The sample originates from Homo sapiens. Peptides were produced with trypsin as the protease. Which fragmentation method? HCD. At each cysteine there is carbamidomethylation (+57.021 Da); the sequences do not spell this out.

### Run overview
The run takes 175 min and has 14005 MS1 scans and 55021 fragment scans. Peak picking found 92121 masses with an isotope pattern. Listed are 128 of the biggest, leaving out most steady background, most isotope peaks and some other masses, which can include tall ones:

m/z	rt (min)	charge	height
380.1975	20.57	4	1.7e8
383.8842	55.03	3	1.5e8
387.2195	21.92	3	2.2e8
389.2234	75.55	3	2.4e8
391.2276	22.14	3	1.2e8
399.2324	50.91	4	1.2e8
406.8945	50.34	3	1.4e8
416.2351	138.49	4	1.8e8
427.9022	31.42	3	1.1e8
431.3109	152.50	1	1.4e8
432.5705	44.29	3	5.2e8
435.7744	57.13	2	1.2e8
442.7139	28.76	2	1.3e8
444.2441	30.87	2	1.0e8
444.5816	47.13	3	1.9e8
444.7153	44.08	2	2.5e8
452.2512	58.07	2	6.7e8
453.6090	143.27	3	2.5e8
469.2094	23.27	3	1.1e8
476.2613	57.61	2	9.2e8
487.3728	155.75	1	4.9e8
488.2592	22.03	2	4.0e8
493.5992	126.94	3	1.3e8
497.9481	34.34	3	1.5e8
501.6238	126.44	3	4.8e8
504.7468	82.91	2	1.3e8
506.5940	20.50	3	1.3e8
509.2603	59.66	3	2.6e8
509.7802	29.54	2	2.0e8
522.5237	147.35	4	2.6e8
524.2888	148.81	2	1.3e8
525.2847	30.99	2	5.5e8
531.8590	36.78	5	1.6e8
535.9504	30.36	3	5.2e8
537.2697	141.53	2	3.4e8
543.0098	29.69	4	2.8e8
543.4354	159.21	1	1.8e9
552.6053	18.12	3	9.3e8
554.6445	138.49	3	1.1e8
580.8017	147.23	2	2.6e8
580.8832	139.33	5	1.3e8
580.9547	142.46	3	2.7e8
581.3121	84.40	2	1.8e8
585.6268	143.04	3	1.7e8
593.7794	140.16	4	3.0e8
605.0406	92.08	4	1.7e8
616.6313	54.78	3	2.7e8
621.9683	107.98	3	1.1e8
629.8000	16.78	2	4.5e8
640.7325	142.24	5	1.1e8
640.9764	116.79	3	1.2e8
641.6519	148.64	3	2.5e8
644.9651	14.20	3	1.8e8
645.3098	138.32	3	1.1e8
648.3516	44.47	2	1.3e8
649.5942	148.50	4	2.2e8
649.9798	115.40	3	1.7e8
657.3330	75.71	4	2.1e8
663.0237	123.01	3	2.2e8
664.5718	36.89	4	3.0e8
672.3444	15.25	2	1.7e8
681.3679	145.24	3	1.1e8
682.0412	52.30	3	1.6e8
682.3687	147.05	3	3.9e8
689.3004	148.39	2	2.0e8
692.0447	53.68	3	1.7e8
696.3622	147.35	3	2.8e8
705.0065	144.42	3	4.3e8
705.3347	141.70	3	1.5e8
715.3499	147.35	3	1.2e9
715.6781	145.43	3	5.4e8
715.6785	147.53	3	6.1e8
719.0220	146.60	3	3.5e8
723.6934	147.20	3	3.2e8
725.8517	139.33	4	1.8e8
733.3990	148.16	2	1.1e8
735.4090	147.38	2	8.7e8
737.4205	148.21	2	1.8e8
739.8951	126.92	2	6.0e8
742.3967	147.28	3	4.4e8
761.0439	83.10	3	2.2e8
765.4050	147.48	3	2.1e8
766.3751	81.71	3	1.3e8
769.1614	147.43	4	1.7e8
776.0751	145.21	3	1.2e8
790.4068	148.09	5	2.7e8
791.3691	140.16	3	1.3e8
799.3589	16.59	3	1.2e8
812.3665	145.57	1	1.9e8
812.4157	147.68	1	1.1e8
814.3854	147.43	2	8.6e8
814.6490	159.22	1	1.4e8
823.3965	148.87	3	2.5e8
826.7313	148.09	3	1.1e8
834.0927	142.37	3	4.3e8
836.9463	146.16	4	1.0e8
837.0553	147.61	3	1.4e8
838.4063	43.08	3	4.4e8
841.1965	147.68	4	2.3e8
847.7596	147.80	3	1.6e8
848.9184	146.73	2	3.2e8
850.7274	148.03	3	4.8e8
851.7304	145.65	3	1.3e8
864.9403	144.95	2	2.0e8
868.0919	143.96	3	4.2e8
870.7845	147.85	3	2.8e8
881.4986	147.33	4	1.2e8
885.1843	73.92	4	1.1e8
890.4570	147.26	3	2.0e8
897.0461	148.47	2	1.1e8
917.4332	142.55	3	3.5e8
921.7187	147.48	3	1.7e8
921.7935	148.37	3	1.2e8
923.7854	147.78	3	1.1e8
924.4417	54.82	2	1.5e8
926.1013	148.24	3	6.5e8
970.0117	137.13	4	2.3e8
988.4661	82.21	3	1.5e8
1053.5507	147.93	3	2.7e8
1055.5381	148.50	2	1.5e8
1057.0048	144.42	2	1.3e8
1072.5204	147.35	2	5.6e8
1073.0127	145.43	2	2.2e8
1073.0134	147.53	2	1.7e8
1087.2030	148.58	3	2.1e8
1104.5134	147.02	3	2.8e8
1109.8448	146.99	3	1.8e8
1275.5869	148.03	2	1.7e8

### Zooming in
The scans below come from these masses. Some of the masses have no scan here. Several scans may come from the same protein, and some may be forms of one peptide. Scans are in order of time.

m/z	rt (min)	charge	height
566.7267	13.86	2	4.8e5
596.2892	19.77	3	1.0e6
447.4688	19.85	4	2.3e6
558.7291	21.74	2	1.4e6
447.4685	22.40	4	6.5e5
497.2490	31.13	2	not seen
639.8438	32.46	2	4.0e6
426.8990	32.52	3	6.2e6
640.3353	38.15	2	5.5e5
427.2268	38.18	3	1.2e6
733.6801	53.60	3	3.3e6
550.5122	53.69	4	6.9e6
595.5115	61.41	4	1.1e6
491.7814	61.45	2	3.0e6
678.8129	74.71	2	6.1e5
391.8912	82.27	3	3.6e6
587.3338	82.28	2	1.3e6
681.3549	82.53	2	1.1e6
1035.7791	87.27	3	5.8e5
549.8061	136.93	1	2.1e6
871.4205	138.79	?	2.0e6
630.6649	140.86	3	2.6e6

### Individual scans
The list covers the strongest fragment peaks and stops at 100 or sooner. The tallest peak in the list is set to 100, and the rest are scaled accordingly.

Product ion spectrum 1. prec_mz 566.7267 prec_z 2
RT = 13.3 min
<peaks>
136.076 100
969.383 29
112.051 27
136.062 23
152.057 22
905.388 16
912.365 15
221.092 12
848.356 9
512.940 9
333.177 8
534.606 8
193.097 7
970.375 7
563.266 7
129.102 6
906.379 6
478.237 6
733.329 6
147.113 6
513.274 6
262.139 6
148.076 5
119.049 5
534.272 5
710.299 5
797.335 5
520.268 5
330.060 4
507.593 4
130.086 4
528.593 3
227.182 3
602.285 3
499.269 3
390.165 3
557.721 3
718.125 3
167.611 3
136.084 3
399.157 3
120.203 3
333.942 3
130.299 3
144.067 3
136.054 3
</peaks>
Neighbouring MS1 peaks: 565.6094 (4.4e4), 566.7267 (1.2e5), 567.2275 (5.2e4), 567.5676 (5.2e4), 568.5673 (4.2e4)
Annotation: 136.08 imm Y, 969.38 y9, 905.39 y9-64, 912.37 y8, 221.09 b2, 333.18 y3, 193.10 a2, 563.27 y5, 129.10 y1-18, 147.11 y1, 262.14 y2, 710.30 y6, 797.34 y7, 130.09 y1-17, 390.17 y7-18^2, 557.72 precursor-18^2
Interpretation: YGDSM[+15.9949]TEADK
Est. probability: 0.99
Close rivals: none found
Protein: Protein piccolo (PCLO, Q9Y6V0)

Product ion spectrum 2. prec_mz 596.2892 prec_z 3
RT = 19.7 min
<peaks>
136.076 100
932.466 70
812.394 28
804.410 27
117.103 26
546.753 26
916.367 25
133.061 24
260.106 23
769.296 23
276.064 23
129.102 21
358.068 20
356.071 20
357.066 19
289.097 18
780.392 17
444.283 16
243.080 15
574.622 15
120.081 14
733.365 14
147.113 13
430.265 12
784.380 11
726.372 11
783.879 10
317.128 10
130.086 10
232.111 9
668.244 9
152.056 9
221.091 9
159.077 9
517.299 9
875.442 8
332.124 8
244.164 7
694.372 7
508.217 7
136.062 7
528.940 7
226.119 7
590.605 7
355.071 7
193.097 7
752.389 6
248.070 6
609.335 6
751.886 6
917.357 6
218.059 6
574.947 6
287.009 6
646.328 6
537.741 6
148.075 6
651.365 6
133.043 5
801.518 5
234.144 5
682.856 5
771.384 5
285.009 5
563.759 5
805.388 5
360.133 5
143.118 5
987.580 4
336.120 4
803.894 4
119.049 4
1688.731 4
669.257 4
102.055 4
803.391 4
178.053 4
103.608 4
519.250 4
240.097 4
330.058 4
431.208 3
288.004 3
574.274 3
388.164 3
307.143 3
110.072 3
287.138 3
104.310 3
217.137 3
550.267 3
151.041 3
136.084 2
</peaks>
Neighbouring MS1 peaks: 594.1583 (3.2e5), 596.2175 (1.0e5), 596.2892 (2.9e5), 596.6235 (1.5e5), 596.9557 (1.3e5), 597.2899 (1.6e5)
Compared with scan 1, the neutral mass is about 654.41 Da heavier. The peaks in common include scan 1's b2 and y1. Moved by the same mass: scan 1's y3 to 987.58 (y9 here).
Annotation: 136.08 imm Y, 812.39 y15^2, 129.10 y1-18, 780.39 y15-64^2, 444.28 y4, 147.11 y1, 784.38 y14^2 iso1, 726.37 y13^2, 783.88 y14^2, 130.09 y1-17, 221.09 b2, 694.37 y13-64^2, 590.61 precursor-17^3, 193.10 a2, 752.39 y14-64^2 iso1, 609.34 y11^2, 751.89 y14-64^2, 801.52 y7, 234.14 y2, 682.86 y12^2, 987.58 y9, 336.12 b3, 803.89 y15-18^2 iso1, 102.06 imm E, 803.39 y15-18^2
Interpretation: YGDSM[+15.9949]TEADKTKPLSK
Est. probability: 0.99
Close rivals: none found
Protein: Protein piccolo (PCLO, Q9Y6V0)

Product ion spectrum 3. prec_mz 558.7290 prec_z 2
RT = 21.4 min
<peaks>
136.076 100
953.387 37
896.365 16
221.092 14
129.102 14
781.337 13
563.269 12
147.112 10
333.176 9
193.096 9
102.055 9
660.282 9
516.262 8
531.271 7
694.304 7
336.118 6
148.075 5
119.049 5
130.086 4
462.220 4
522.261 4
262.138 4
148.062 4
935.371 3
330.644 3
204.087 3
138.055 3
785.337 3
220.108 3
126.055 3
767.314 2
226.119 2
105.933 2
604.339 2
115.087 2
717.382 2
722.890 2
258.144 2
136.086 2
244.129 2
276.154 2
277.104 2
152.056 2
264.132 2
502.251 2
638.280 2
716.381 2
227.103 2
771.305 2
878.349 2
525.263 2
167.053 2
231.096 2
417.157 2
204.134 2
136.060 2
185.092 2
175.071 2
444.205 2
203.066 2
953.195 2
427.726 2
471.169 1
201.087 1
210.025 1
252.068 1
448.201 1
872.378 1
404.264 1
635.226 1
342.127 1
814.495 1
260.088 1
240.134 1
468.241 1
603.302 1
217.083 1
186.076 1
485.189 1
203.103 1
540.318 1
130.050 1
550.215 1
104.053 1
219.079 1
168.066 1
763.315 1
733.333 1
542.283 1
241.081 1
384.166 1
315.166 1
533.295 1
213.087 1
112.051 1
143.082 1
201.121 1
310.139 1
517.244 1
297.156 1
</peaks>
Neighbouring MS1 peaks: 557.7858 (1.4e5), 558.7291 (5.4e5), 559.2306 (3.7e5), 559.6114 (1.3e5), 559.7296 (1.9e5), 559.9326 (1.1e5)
Relative to scan 1, this peptide measures about 16.00 Da lighter. Shared peaks include scan 1's b2, y1, y2, y3 and y5. Shifted by that mass: scan 1's y6 to 694.30, y7 to 781.34, y8 to 896.37, y9 to 953.39.
Annotation: 136.08 imm Y, 953.39 y9, 896.37 y8, 221.09 b2, 129.10 y1-18, 781.34 y7, 563.27 y5, 147.11 y1, 333.18 y3, 193.10 a2, 102.06 imm E, 694.30 y6, 336.12 b3, 130.09 y1-17, 462.22 y4, 262.14 y2, 935.37 y9-18, 244.13 y2-18, 878.35 y8-18, 231.10 internal TE, 175.07 internal DS-28, 444.21 y4-18, 203.07 internal DS, 201.09 internal EA, 260.09 internal GDS, 203.10 internal TE-28, 550.22 precursor-17^2, 104.05 imm M, 219.08 internal SM, 315.17 y3-18, 213.09 internal TE-18
Interpretation: YGDSMTEADK
Est. probability: 0.99
Close rivals: none found
Protein: Protein piccolo (PCLO, Q9Y6V0)

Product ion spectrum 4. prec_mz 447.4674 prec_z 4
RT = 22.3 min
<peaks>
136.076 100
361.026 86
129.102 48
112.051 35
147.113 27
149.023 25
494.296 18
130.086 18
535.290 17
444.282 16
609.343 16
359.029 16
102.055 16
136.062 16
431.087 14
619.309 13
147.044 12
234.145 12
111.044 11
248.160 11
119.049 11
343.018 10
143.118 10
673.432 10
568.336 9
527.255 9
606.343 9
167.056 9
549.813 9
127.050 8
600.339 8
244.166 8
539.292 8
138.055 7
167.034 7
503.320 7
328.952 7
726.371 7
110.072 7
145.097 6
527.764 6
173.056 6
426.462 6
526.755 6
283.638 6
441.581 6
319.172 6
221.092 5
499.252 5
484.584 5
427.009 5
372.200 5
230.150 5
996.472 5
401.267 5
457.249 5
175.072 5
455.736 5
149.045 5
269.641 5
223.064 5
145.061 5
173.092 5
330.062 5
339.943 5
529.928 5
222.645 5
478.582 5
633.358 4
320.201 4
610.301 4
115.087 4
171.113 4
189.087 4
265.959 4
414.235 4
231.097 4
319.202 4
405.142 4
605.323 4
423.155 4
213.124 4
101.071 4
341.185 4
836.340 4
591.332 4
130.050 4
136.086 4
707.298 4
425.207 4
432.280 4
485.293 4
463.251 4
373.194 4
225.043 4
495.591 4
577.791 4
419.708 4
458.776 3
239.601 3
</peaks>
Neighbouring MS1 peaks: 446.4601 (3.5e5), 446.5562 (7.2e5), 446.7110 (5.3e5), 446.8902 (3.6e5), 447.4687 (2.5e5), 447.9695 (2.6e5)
Same neutral mass as scan 2, in a different charge state, but 3 min later. Shared peaks include that scan's b2, y1, y2, y4, y11^2 and y13^2.
Annotation: 136.08 imm Y, 129.10 y1-18, 147.11 y1, 494.30 y9^2, 130.09 y1-17, 444.28 y4, 609.34 y11^2, 102.06 imm E, 234.15 y2, 673.43 y6, 549.81 y10-18^2, 600.34 y11-18^2, 726.37 y13^2, 221.09 b2, 484.58 y13^3, 401.27 y7^2, 222.65 y4^2, 405.14 b4-18, 423.16 b4, 485.29 y9-18^2, 458.78 y8^2
Interpretation: YGDSM[+15.9949]TEADKTKPLSK
Est. probability: 0.99
Close rivals: none found
Protein: Protein piccolo (PCLO, Q9Y6V0)

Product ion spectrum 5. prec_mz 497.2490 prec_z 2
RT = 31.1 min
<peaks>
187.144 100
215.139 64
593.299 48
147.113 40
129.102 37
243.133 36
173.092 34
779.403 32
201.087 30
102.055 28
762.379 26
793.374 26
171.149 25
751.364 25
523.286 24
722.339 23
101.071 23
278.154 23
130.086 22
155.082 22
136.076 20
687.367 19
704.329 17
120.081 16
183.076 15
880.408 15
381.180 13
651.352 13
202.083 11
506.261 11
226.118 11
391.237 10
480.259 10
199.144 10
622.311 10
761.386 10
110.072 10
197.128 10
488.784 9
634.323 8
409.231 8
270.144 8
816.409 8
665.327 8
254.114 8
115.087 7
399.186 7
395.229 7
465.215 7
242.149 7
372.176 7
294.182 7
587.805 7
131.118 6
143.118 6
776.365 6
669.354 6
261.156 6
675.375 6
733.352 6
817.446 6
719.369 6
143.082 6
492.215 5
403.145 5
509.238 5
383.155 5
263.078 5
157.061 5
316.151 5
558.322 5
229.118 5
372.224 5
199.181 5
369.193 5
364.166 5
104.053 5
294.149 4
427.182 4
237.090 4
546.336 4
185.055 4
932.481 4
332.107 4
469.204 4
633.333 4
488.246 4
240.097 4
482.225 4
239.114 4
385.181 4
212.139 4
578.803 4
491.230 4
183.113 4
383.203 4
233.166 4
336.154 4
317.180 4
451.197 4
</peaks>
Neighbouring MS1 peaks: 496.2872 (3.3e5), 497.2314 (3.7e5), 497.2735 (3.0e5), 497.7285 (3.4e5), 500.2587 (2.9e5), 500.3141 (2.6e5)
Annotation: 215.14 a2, 147.11 y1, 129.10 y1-18, 243.13 b2, 102.06 imm E, 751.36 y6, 101.07 imm Q, 130.09 y1-17, 687.37 y6-64, 880.41 y7, 381.18 y3, 816.41 y7-64, 372.18 b3, 733.35 y6-18, 492.22 y4-17, 509.24 y4, 558.32 y5-64, 104.05 imm M, 294.15 y2, 488.25 precursor-18^2, 491.23 y4-18, 317.18 y3-64
Interpretation: LEELQSM[+15.9949]K
Est. probability: 0.99
Close rivals: none found
Protein: Protein piccolo (PCLO, Q9Y6V0)

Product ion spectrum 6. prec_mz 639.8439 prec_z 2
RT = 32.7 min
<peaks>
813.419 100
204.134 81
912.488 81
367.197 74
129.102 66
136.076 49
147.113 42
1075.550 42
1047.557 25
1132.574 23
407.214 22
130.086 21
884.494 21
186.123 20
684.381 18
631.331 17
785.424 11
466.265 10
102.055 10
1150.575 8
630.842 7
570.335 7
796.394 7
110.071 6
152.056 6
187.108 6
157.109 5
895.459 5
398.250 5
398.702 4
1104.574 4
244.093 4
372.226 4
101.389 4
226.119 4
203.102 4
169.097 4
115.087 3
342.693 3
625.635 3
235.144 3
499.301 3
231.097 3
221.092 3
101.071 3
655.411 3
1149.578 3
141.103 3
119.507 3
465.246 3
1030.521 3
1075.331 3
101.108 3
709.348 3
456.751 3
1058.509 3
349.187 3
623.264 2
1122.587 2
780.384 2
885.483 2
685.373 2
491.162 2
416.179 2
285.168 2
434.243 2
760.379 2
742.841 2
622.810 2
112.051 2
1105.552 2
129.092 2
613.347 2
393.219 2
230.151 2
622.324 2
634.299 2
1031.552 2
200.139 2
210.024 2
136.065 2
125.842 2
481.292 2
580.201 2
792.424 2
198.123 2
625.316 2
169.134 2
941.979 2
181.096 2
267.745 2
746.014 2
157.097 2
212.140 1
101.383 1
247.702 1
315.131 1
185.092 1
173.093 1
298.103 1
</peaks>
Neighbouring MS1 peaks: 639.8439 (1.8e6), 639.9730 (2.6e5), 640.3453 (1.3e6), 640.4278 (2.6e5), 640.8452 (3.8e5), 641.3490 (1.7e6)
Annotation: 813.42 b7, 204.13 y2, 912.49 b8, 367.20 y3, 129.10 y1-18, 136.08 imm Y, 147.11 y1, 1075.55 b9, 1047.56 a9, 1132.57 b10, 407.21 b7^2, 130.09 y1-17, 884.49 a8, 186.12 y2-18, 684.38 b6, 631.33 precursor-17^2, 785.42 a7, 466.27 y4, 102.06 imm E, 630.84 precursor-18^2, 570.34 b5, 796.39 b7-17, 187.11 y2-17, 895.46 b8-17, 398.25 b3, 398.70 b7-17^2, 1104.57 y10-18, 244.09 internal NE, 342.69 b6^2, 499.30 b4, 221.09 internal YG, 101.07 imm Q, 101.11 imm K, 709.35 y6, 456.75 b8^2, 349.19 y3-18, 1122.59 y10, 780.38 y7, 416.18 internal TANE, 285.17 b2, 1105.55 y10-17, 481.29 b4-18, 315.13 internal ANE, 173.09 internal TA
Interpretation: RQITANEVYGK
Est. probability: 0.99
Close rivals: none found
Protein: Protein piccolo (PCLO, Q9Y6V0)

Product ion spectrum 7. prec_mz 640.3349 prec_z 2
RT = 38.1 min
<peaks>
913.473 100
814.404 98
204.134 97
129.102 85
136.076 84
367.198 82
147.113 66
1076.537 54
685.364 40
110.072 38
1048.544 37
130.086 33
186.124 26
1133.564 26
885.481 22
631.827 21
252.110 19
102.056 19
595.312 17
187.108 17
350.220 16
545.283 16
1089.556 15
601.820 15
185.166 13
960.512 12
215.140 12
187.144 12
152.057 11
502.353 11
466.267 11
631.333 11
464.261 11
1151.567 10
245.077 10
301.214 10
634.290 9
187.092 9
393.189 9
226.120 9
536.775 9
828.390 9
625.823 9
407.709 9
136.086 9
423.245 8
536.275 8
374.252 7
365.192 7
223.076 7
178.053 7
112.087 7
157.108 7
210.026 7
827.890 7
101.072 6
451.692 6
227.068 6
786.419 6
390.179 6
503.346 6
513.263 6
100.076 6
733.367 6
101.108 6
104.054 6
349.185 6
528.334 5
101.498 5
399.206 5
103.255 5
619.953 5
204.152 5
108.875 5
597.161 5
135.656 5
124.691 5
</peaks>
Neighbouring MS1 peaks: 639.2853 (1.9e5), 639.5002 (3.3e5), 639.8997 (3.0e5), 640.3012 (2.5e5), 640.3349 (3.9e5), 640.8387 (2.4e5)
Compared with scan 6, the neutral mass is about 0.98 Da heavier. The peaks in common include scan 6's y1, y2, y3 and y4. Moved by the same mass, divided by the ion's charge: that scan's b6 to 685.36, b7 to 814.40, b7^2 to 407.71, b8 to 913.47, b9 to 1076.54.
Annotation: 913.47 b8, 814.40 b7, 204.13 y2, 129.10 y1-18, 136.08 imm Y, 367.20 y3, 147.11 y1, 1076.54 b9, 685.36 b6, 1048.54 a9, 130.09 y1-17, 186.12 y2-18, 1133.56 b10, 885.48 a8, 631.83 precursor-17^2, 102.06 imm E, 595.31 y5, 187.11 y2-17, 215.14 internal IT, 187.14 internal IT-28, 466.27 y4, 631.33 precursor-18^2, 245.08 internal N[+0.9840]E, 407.71 b7^2, 112.09 imm R-17, 101.07 imm Q, 227.07 internal N[+0.9840]E-18, 101.11 imm K
Interpretation: RQITAN[+0.9840]EVYGK
Est. probability: 0.95
Close rivals: RQ[+0.9840]ITANEVYGK (0.05)
Localization is not certain.
Protein: Protein piccolo (PCLO, Q9Y6V0)

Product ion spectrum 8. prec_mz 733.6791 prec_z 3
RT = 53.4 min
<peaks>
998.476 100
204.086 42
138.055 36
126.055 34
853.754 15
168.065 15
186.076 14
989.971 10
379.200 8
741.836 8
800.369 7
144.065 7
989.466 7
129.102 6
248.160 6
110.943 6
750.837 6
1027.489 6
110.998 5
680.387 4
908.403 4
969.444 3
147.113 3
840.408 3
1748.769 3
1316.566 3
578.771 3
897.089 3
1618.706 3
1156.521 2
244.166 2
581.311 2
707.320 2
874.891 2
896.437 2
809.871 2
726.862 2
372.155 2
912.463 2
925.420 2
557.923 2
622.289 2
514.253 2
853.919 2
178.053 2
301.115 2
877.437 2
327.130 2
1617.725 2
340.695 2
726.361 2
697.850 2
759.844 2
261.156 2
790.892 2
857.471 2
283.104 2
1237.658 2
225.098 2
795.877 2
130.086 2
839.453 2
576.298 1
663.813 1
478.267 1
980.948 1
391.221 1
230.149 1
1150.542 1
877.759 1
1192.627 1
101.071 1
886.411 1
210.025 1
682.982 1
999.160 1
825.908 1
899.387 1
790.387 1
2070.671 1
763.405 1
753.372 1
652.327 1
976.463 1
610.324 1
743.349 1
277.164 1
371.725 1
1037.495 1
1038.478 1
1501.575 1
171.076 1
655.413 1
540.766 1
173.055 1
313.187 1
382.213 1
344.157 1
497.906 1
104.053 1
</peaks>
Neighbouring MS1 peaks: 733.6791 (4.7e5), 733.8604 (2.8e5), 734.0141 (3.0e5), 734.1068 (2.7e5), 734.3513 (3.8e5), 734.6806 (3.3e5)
Annotation: 998.48 Y0^2, 204.09 HexNAc oxonium, 138.06 HexNAc fragment oxonium, 168.07 HexNAc-2H2O oxonium, 186.08 HexNAc-H2O oxonium, 379.20 y3, 800.37 b15-18^2, 144.07 HexNAc fragment oxonium, 129.10 y1-18, 248.16 y2, 750.84 b14-18^2, 1027.49 b9, 680.39 b6, 969.44 y9, 147.11 y1, 840.41 y8, 1748.77 b16, 1316.57 y12, 578.77 b10^2, 1156.52 b10, 581.31 b5, 707.32 b13-18^2, 874.89 b16^2, 912.46 b8, 925.42 b17^2, 622.29 b11^2, 514.25 b9^2, 877.44 y16-18^2, 1617.73 b15, 340.70 b6^2, 759.84 b14^2, 225.10 b2, 130.09 y1-17, 663.81 b12-18^2, 478.27 y4, 391.22 b7^2, 230.15 y2-18, 753.37 y7, 652.33 y6, 382.21 b7-18^2, 104.05 imm M
Interpretation: SHRTVVTMDESTSSVMTK + O-linked sugar of composition HexNAc1 (+203.079 Da) (site open)
Est. probability: 0.90
Close rivals: none found
Protein: Protein piccolo (PCLO, Q9Y6V0)

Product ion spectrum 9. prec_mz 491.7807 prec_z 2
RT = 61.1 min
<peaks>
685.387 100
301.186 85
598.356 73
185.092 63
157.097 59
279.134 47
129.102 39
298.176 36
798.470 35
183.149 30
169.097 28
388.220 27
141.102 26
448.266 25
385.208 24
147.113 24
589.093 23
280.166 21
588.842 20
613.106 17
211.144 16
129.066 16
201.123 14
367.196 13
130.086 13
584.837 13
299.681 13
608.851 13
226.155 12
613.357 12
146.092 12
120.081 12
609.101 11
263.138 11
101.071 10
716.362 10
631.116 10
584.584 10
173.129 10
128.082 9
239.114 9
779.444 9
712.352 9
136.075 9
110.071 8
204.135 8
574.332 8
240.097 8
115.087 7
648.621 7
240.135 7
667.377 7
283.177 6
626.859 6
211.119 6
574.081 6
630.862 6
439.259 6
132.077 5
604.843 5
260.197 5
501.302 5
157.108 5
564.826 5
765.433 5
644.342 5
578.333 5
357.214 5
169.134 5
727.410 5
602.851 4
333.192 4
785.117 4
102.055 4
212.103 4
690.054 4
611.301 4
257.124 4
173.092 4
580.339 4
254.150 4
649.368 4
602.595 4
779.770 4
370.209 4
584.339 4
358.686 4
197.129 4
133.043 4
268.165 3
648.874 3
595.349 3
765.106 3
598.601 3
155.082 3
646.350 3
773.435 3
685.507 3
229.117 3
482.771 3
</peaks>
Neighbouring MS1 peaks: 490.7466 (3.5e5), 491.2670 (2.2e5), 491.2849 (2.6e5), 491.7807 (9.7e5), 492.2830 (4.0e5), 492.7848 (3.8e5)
Annotation: 685.39 y7, 301.19 y3, 598.36 y6, 185.09 b2, 157.10 a2, 129.10 y1-18, 298.18 b3, 798.47 y8, 183.15 internal PI-28, 388.22 y4, 448.27 y9^2, 385.21 b4, 147.11 y1, 280.17 b3-18, 211.14 internal PI, 201.12 internal IS, 367.20 b4-18, 130.09 y1-17, 299.68 y6^2, 173.13 internal IS-28, 204.14 y2, 667.38 y7-18, 283.18 y3-18, 439.26 y9-18^2, 501.30 y5, 357.21 a4, 580.34 y6-18, 370.21 y4-18, 595.35 b6, 155.08 internal PG, 482.77 precursor-18^2
Interpretation: SPISPLSPGK
Est. probability: 0.99
Close rivals: none found
Protein: Protein piccolo (PCLO, Q9Y6V0)

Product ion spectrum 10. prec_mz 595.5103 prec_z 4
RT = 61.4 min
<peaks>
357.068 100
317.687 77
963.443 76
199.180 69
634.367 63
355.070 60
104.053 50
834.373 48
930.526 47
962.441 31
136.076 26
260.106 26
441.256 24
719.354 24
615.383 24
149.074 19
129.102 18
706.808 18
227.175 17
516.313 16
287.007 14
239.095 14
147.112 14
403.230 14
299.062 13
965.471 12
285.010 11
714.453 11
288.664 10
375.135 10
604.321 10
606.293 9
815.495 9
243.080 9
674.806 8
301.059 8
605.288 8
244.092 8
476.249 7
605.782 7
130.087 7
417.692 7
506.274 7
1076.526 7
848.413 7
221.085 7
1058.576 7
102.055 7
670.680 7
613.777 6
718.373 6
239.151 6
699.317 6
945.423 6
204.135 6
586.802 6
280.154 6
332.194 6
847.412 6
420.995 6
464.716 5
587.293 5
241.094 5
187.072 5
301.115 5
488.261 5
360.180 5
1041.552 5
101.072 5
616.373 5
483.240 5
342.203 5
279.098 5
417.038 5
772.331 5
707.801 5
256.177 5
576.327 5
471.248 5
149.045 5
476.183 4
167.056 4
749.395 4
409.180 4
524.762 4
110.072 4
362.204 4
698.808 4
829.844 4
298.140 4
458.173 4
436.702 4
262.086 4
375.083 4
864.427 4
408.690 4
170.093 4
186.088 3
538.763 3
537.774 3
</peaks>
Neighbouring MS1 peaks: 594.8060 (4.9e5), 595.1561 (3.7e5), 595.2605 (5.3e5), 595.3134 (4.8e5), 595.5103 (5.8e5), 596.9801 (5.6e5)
Annotation: 317.69 y5^2, 634.37 y5, 104.05 imm M, 834.37 b7, 136.08 imm Y, 441.26 b4, 719.35 b6, 129.10 y1-18, 706.81 y12^2, 147.11 y1, 965.47 y8, 604.32 b5, 674.81 y12-64^2, 130.09 y1-17, 417.69 b7^2, 102.06 imm E, 613.78 y10^2, 239.15 b2-17, 587.29 b5-17, 301.12 internal GEN, 488.26 internal PRSF, 360.18 b6^2, 101.07 imm Q, 483.24 y8^2, 772.33 y13^2, 256.18 b2, 576.33 a5, 749.40 y6, 409.18 b7-17^2, 829.84 y14^2, 864.43 y7, 408.69 b7-18^2
Interpretation: VRGQYDDMGENM[+15.9949]TDDPRSFK at M+2
Est. probability: 0.95
Close rivals: none found
Protein: Protein piccolo (PCLO, Q9Y6V0)

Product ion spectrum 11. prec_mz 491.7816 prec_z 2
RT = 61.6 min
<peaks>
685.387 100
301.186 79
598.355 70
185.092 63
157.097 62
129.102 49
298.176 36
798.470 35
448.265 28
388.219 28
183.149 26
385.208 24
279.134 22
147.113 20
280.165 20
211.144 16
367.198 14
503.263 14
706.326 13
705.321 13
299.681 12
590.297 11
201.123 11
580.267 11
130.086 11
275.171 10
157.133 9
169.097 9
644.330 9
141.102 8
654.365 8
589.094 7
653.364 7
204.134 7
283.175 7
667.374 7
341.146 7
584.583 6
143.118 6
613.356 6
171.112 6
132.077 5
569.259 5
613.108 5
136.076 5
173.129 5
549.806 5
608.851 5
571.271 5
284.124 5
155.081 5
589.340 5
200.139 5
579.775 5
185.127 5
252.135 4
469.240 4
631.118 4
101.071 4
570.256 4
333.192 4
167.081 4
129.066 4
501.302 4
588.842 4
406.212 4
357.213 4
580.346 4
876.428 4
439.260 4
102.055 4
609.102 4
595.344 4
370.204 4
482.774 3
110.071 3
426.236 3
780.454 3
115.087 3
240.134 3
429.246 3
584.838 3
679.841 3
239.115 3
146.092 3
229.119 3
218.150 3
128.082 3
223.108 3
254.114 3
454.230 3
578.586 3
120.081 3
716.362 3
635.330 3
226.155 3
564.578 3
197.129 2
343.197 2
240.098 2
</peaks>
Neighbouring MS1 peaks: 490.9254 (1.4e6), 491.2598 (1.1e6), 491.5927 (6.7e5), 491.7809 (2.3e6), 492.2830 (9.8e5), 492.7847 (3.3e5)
Same precursor as scan 9. Shared peaks include that scan's y3, y4, y5, y6, y6^2, y7, y8 and y9^2.
Annotation: 685.39 y7, 301.19 y3, 598.36 y6, 185.09 b2, 157.10 a2, 129.10 y1-18, 298.18 b3, 798.47 y8, 448.27 y9^2, 388.22 y4, 183.15 internal PI-28, 385.21 b4, 147.11 y1, 280.17 b3-18, 211.14 internal PI, 367.20 b4-18, 299.68 y6^2, 201.12 internal IS, 130.09 y1-17, 204.13 y2, 283.18 y3-18, 667.37 y7-18, 173.13 internal IS-28, 155.08 internal PG, 167.08 b2-18, 501.30 y5, 357.21 a4, 580.35 y6-18, 439.26 y9-18^2, 595.34 b6, 370.20 y4-18, 482.77 precursor-18^2, 780.45 y8-18, 343.20 y7^2
Interpretation: SPISPLSPGK
Est. probability: 0.99
Close rivals: none found
Protein: Protein piccolo (PCLO, Q9Y6V0)

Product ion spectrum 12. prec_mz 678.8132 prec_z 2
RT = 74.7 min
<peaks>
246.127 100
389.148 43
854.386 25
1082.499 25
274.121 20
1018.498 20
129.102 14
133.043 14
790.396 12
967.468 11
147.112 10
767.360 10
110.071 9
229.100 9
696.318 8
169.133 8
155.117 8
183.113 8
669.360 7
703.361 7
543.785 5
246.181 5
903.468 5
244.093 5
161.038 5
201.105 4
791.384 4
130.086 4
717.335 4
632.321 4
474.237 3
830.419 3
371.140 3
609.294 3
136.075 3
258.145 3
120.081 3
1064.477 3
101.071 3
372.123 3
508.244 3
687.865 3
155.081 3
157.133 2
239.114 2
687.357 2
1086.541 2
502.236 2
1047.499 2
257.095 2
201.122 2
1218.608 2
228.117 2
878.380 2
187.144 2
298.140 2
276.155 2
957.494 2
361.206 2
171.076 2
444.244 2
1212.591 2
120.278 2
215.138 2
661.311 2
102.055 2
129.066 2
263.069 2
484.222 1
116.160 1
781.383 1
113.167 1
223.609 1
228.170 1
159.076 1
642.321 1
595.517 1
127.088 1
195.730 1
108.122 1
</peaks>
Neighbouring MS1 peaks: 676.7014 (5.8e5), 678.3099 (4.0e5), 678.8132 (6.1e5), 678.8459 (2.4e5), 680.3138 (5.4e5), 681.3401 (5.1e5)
Annotation: 246.13 a2, 389.15 b3, 854.39 y8, 1082.50 y10, 274.12 b2, 1018.50 y10-64, 129.10 y1-18, 133.04 a1, 790.40 y8-64, 967.47 y9, 147.11 y1, 767.36 y7, 696.32 y6, 183.11 internal LS-18, 703.36 y7-64, 246.18 y2, 130.09 y1-17, 632.32 y6-64, 474.24 a4, 371.14 b3-18, 609.29 y5, 1064.48 y10-18, 508.24 y4, 502.24 b4, 201.12 internal LS, 361.21 y3, 444.24 y4-64, 263.07 internal M[+15.9949]D, 484.22 b4-18, 228.17 y2-18, 159.08 internal SA
Interpretation: CIDLSASTM[+15.9949]DVK at M+1
Est. probability: 0.99
Close rivals: none found
Protein: Protein piccolo (PCLO, Q9Y6V0)

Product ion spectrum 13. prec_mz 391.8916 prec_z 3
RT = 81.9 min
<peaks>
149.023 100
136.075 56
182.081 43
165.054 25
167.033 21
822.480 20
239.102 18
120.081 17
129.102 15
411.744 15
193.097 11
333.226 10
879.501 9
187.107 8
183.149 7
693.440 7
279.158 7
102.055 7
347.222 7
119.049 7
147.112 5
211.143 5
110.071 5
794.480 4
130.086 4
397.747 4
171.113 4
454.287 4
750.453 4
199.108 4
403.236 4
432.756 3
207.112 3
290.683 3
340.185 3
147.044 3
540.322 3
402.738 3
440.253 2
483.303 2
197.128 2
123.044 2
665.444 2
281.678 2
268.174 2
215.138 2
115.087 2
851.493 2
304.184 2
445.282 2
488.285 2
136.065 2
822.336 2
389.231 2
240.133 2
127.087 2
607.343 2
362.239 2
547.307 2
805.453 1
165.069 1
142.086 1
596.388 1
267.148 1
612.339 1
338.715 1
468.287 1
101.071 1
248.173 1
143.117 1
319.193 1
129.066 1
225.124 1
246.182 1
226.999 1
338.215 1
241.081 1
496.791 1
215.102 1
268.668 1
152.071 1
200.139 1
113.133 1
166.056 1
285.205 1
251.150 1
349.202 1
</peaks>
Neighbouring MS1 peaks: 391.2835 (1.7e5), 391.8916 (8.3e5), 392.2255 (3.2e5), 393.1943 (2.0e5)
Annotation: 136.08 imm Y, 182.08 y1, 822.48 b7, 239.10 y2, 411.74 b7^2, 693.44 b6, 102.06 imm E, 347.22 b6^2, 403.24 b7-17^2, 290.68 b5^2, 340.19 internal PLE, 402.74 b7-18^2, 483.30 b4, 665.44 a6, 281.68 b5-18^2, 268.17 b2-17, 488.29 b9-17^2, 805.45 b7-17, 468.29 b8^2, 338.22 b6-18^2, 285.21 b2
Interpretation: KRPTPLEIGY
Est. probability: 0.99
Close rivals: none found
Protein: Protein piccolo (PCLO, Q9Y6V0)

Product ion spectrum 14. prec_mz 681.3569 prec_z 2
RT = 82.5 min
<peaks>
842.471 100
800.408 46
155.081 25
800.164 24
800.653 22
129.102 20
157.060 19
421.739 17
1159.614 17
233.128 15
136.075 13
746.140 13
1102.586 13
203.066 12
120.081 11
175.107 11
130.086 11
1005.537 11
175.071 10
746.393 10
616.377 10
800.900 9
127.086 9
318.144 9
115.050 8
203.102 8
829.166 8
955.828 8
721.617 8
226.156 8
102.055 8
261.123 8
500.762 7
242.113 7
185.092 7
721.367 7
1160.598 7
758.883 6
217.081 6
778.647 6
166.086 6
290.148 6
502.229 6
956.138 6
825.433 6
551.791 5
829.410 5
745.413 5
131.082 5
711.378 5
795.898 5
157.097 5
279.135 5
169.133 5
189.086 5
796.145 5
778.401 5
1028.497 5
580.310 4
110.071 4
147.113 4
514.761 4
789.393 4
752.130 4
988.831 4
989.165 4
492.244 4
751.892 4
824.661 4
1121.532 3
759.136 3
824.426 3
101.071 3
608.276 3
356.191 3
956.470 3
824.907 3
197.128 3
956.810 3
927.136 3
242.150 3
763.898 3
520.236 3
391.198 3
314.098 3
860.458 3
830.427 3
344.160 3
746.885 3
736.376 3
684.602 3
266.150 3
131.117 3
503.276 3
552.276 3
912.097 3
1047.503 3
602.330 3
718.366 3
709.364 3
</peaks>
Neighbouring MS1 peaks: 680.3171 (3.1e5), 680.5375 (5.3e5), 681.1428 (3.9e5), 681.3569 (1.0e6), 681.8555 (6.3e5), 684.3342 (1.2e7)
Annotation: 842.47 y7, 421.74 y7^2, 1159.61 y10, 136.08 imm Y, 1102.59 y9, 175.11 a2, 1005.54 y8, 616.38 y5, 318.14 internal GPY, 203.10 b2, 102.06 imm E, 242.11 b3-18, 185.09 b2-18, 502.23 b5-18, 825.43 y7-17, 551.79 y9^2, 745.41 y6, 711.38 internal PETRQV, 580.31 y10^2, 492.24 a5, 101.07 imm Q, 520.24 b5, 503.28 y8^2
Interpretation: TTGPYPETRQVI
Est. probability: 0.99
Close rivals: none found
Protein: Protein piccolo (PCLO, Q9Y6V0)

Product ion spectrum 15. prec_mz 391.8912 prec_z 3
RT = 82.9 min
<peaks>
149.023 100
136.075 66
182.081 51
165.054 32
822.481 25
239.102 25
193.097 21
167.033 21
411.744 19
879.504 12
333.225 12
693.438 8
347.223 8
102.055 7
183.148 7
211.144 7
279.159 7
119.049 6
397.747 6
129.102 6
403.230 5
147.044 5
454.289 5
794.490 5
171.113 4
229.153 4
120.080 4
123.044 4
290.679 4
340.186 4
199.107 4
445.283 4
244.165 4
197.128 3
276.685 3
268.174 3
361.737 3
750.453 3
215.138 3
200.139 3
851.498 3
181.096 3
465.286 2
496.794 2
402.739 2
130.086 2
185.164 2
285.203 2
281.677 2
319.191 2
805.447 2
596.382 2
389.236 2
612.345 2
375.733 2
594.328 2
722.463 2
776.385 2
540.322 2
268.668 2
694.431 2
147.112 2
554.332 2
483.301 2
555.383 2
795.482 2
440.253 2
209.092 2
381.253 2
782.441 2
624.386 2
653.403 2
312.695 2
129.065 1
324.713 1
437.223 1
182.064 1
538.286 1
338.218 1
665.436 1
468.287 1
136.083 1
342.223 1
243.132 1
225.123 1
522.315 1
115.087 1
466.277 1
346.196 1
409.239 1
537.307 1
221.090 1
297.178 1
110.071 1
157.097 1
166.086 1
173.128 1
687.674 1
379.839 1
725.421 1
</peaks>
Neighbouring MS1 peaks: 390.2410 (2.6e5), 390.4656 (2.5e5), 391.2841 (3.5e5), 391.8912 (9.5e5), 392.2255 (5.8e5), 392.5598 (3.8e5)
The same precursor as scan 13. Shared peaks include scan 13's b5^2, b6, b6^2, b7, b7^2, b8^2, y1 and y2.
Annotation: 136.08 imm Y, 182.08 y1, 822.48 b7, 239.10 y2, 411.74 b7^2, 693.44 b6, 347.22 b6^2, 102.06 imm E, 403.23 b7-17^2, 794.49 a7, 290.68 b5^2, 340.19 internal PLE, 268.17 b2-17, 496.79 b9^2, 402.74 b7-18^2, 285.20 b2, 281.68 b5-18^2, 805.45 b7-17, 483.30 b4, 538.29 internal PTPLE, 338.22 b6-18^2, 468.29 b8^2, 466.28 b4-17, 221.09 y2-18
Interpretation: KRPTPLEIGY
Est. probability: 0.99
Close rivals: none found
Protein: Protein piccolo (PCLO, Q9Y6V0)

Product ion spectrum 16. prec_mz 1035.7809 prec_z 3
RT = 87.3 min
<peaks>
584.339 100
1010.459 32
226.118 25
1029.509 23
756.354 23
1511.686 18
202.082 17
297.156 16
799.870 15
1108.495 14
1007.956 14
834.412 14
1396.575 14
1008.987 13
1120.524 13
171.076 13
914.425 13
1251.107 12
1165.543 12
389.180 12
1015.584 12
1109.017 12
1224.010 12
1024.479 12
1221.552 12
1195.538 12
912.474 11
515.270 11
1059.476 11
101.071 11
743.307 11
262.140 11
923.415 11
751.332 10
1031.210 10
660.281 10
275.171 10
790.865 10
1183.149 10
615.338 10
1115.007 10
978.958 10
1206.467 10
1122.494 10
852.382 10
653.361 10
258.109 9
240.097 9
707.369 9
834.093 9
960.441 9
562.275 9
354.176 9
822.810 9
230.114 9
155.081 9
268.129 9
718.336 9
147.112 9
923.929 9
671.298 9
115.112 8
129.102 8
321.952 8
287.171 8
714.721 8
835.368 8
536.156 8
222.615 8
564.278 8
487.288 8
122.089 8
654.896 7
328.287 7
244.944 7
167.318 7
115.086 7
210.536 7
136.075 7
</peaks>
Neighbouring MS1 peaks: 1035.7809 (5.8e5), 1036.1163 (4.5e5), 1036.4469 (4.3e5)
Annotation: 584.34 y5, 1010.46 y9, 226.12 internal PQ, 756.35 y13^2, 1511.69 y13, 202.08 b3, 297.16 b4-18, 799.87 y14^2, 1108.50 y20^2, 914.43 y16^2, 389.18 internal PQY, 912.47 y9-98, 101.07 imm Q, 743.31 b8-18, 262.14 y2, 923.42 y8, 751.33 y6, 660.28 b7, 790.87 y14-18^2, 852.38 y7, 653.36 y6-98, 707.37 y13-98^2, 562.28 y10^2, 354.18 b5-18, 230.11 internal QT, 147.11 y1, 129.10 y1-18, 835.37 y7-17, 487.29 y4, 136.08 imm Y
Interpretation: GGSLGCQTEADSDTQSPQYLSATS[+79.9663]PPKDK
Est. probability: 0.99
Close rivals: none found
Protein: Protein piccolo (PCLO, Q9Y6V0)

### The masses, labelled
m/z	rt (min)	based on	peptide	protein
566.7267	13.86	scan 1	YGDSM[+15.9949]TEADK	PCLO
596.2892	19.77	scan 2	YGDSM[+15.9949]TEADKTKPLSK	PCLO
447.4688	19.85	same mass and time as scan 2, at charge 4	YGDSM[+15.9949]TEADKTKPLSK	PCLO
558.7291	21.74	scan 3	YGDSMTEADK	PCLO
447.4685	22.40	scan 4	YGDSM[+15.9949]TEADKTKPLSK	PCLO
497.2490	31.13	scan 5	LEELQSM[+15.9949]K	PCLO
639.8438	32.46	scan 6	RQITANEVYGK	PCLO
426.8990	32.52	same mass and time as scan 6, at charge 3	RQITANEVYGK	PCLO
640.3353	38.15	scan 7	RQITAN[+0.9840]EVYGK (site uncertain)	PCLO
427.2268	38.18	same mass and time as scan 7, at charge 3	RQITAN[+0.9840]EVYGK (site uncertain)	PCLO
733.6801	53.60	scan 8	SHRTVVTMDESTSSVMTK with O-linked sugar of composition HexNAc1 (+203.079 Da); the site is not settled	PCLO
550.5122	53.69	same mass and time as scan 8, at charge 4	SHRTVVTMDESTSSVMTK + O-linked sugar of composition HexNAc1 (+203.079 Da) (site open)	PCLO
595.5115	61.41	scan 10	VRGQYDDMGENM[+15.9949]TDDPRSFK at M+2	PCLO
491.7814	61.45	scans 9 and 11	SPISPLSPGK	PCLO
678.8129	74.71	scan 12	CIDLSASTM[+15.9949]DVK at M+1	PCLO
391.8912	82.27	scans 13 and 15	KRPTPLEIGY	PCLO
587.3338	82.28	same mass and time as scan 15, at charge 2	KRPTPLEIGY	PCLO
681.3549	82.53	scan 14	TTGPYPETRQVI	PCLO
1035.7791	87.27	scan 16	GGSLGCQTEADSDTQSPQYLSATS[+79.9663]PPKDK	PCLO
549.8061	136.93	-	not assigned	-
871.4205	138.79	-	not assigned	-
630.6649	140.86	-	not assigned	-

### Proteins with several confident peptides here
- Scans 1, 2, 3, 4, 5, 6, 7, 8, 9, 10, 11, 12, 13, 14, 15 and 16: 11 peptides of Protein piccolo (PCLO, Q9Y6V0). These scans cover residues 2744-2766, 2905-2922, 3042-3053, 3257-3264, 3419-3438, 3497-3512, 3562-3600 and 3625-3634 of its 5142 residues.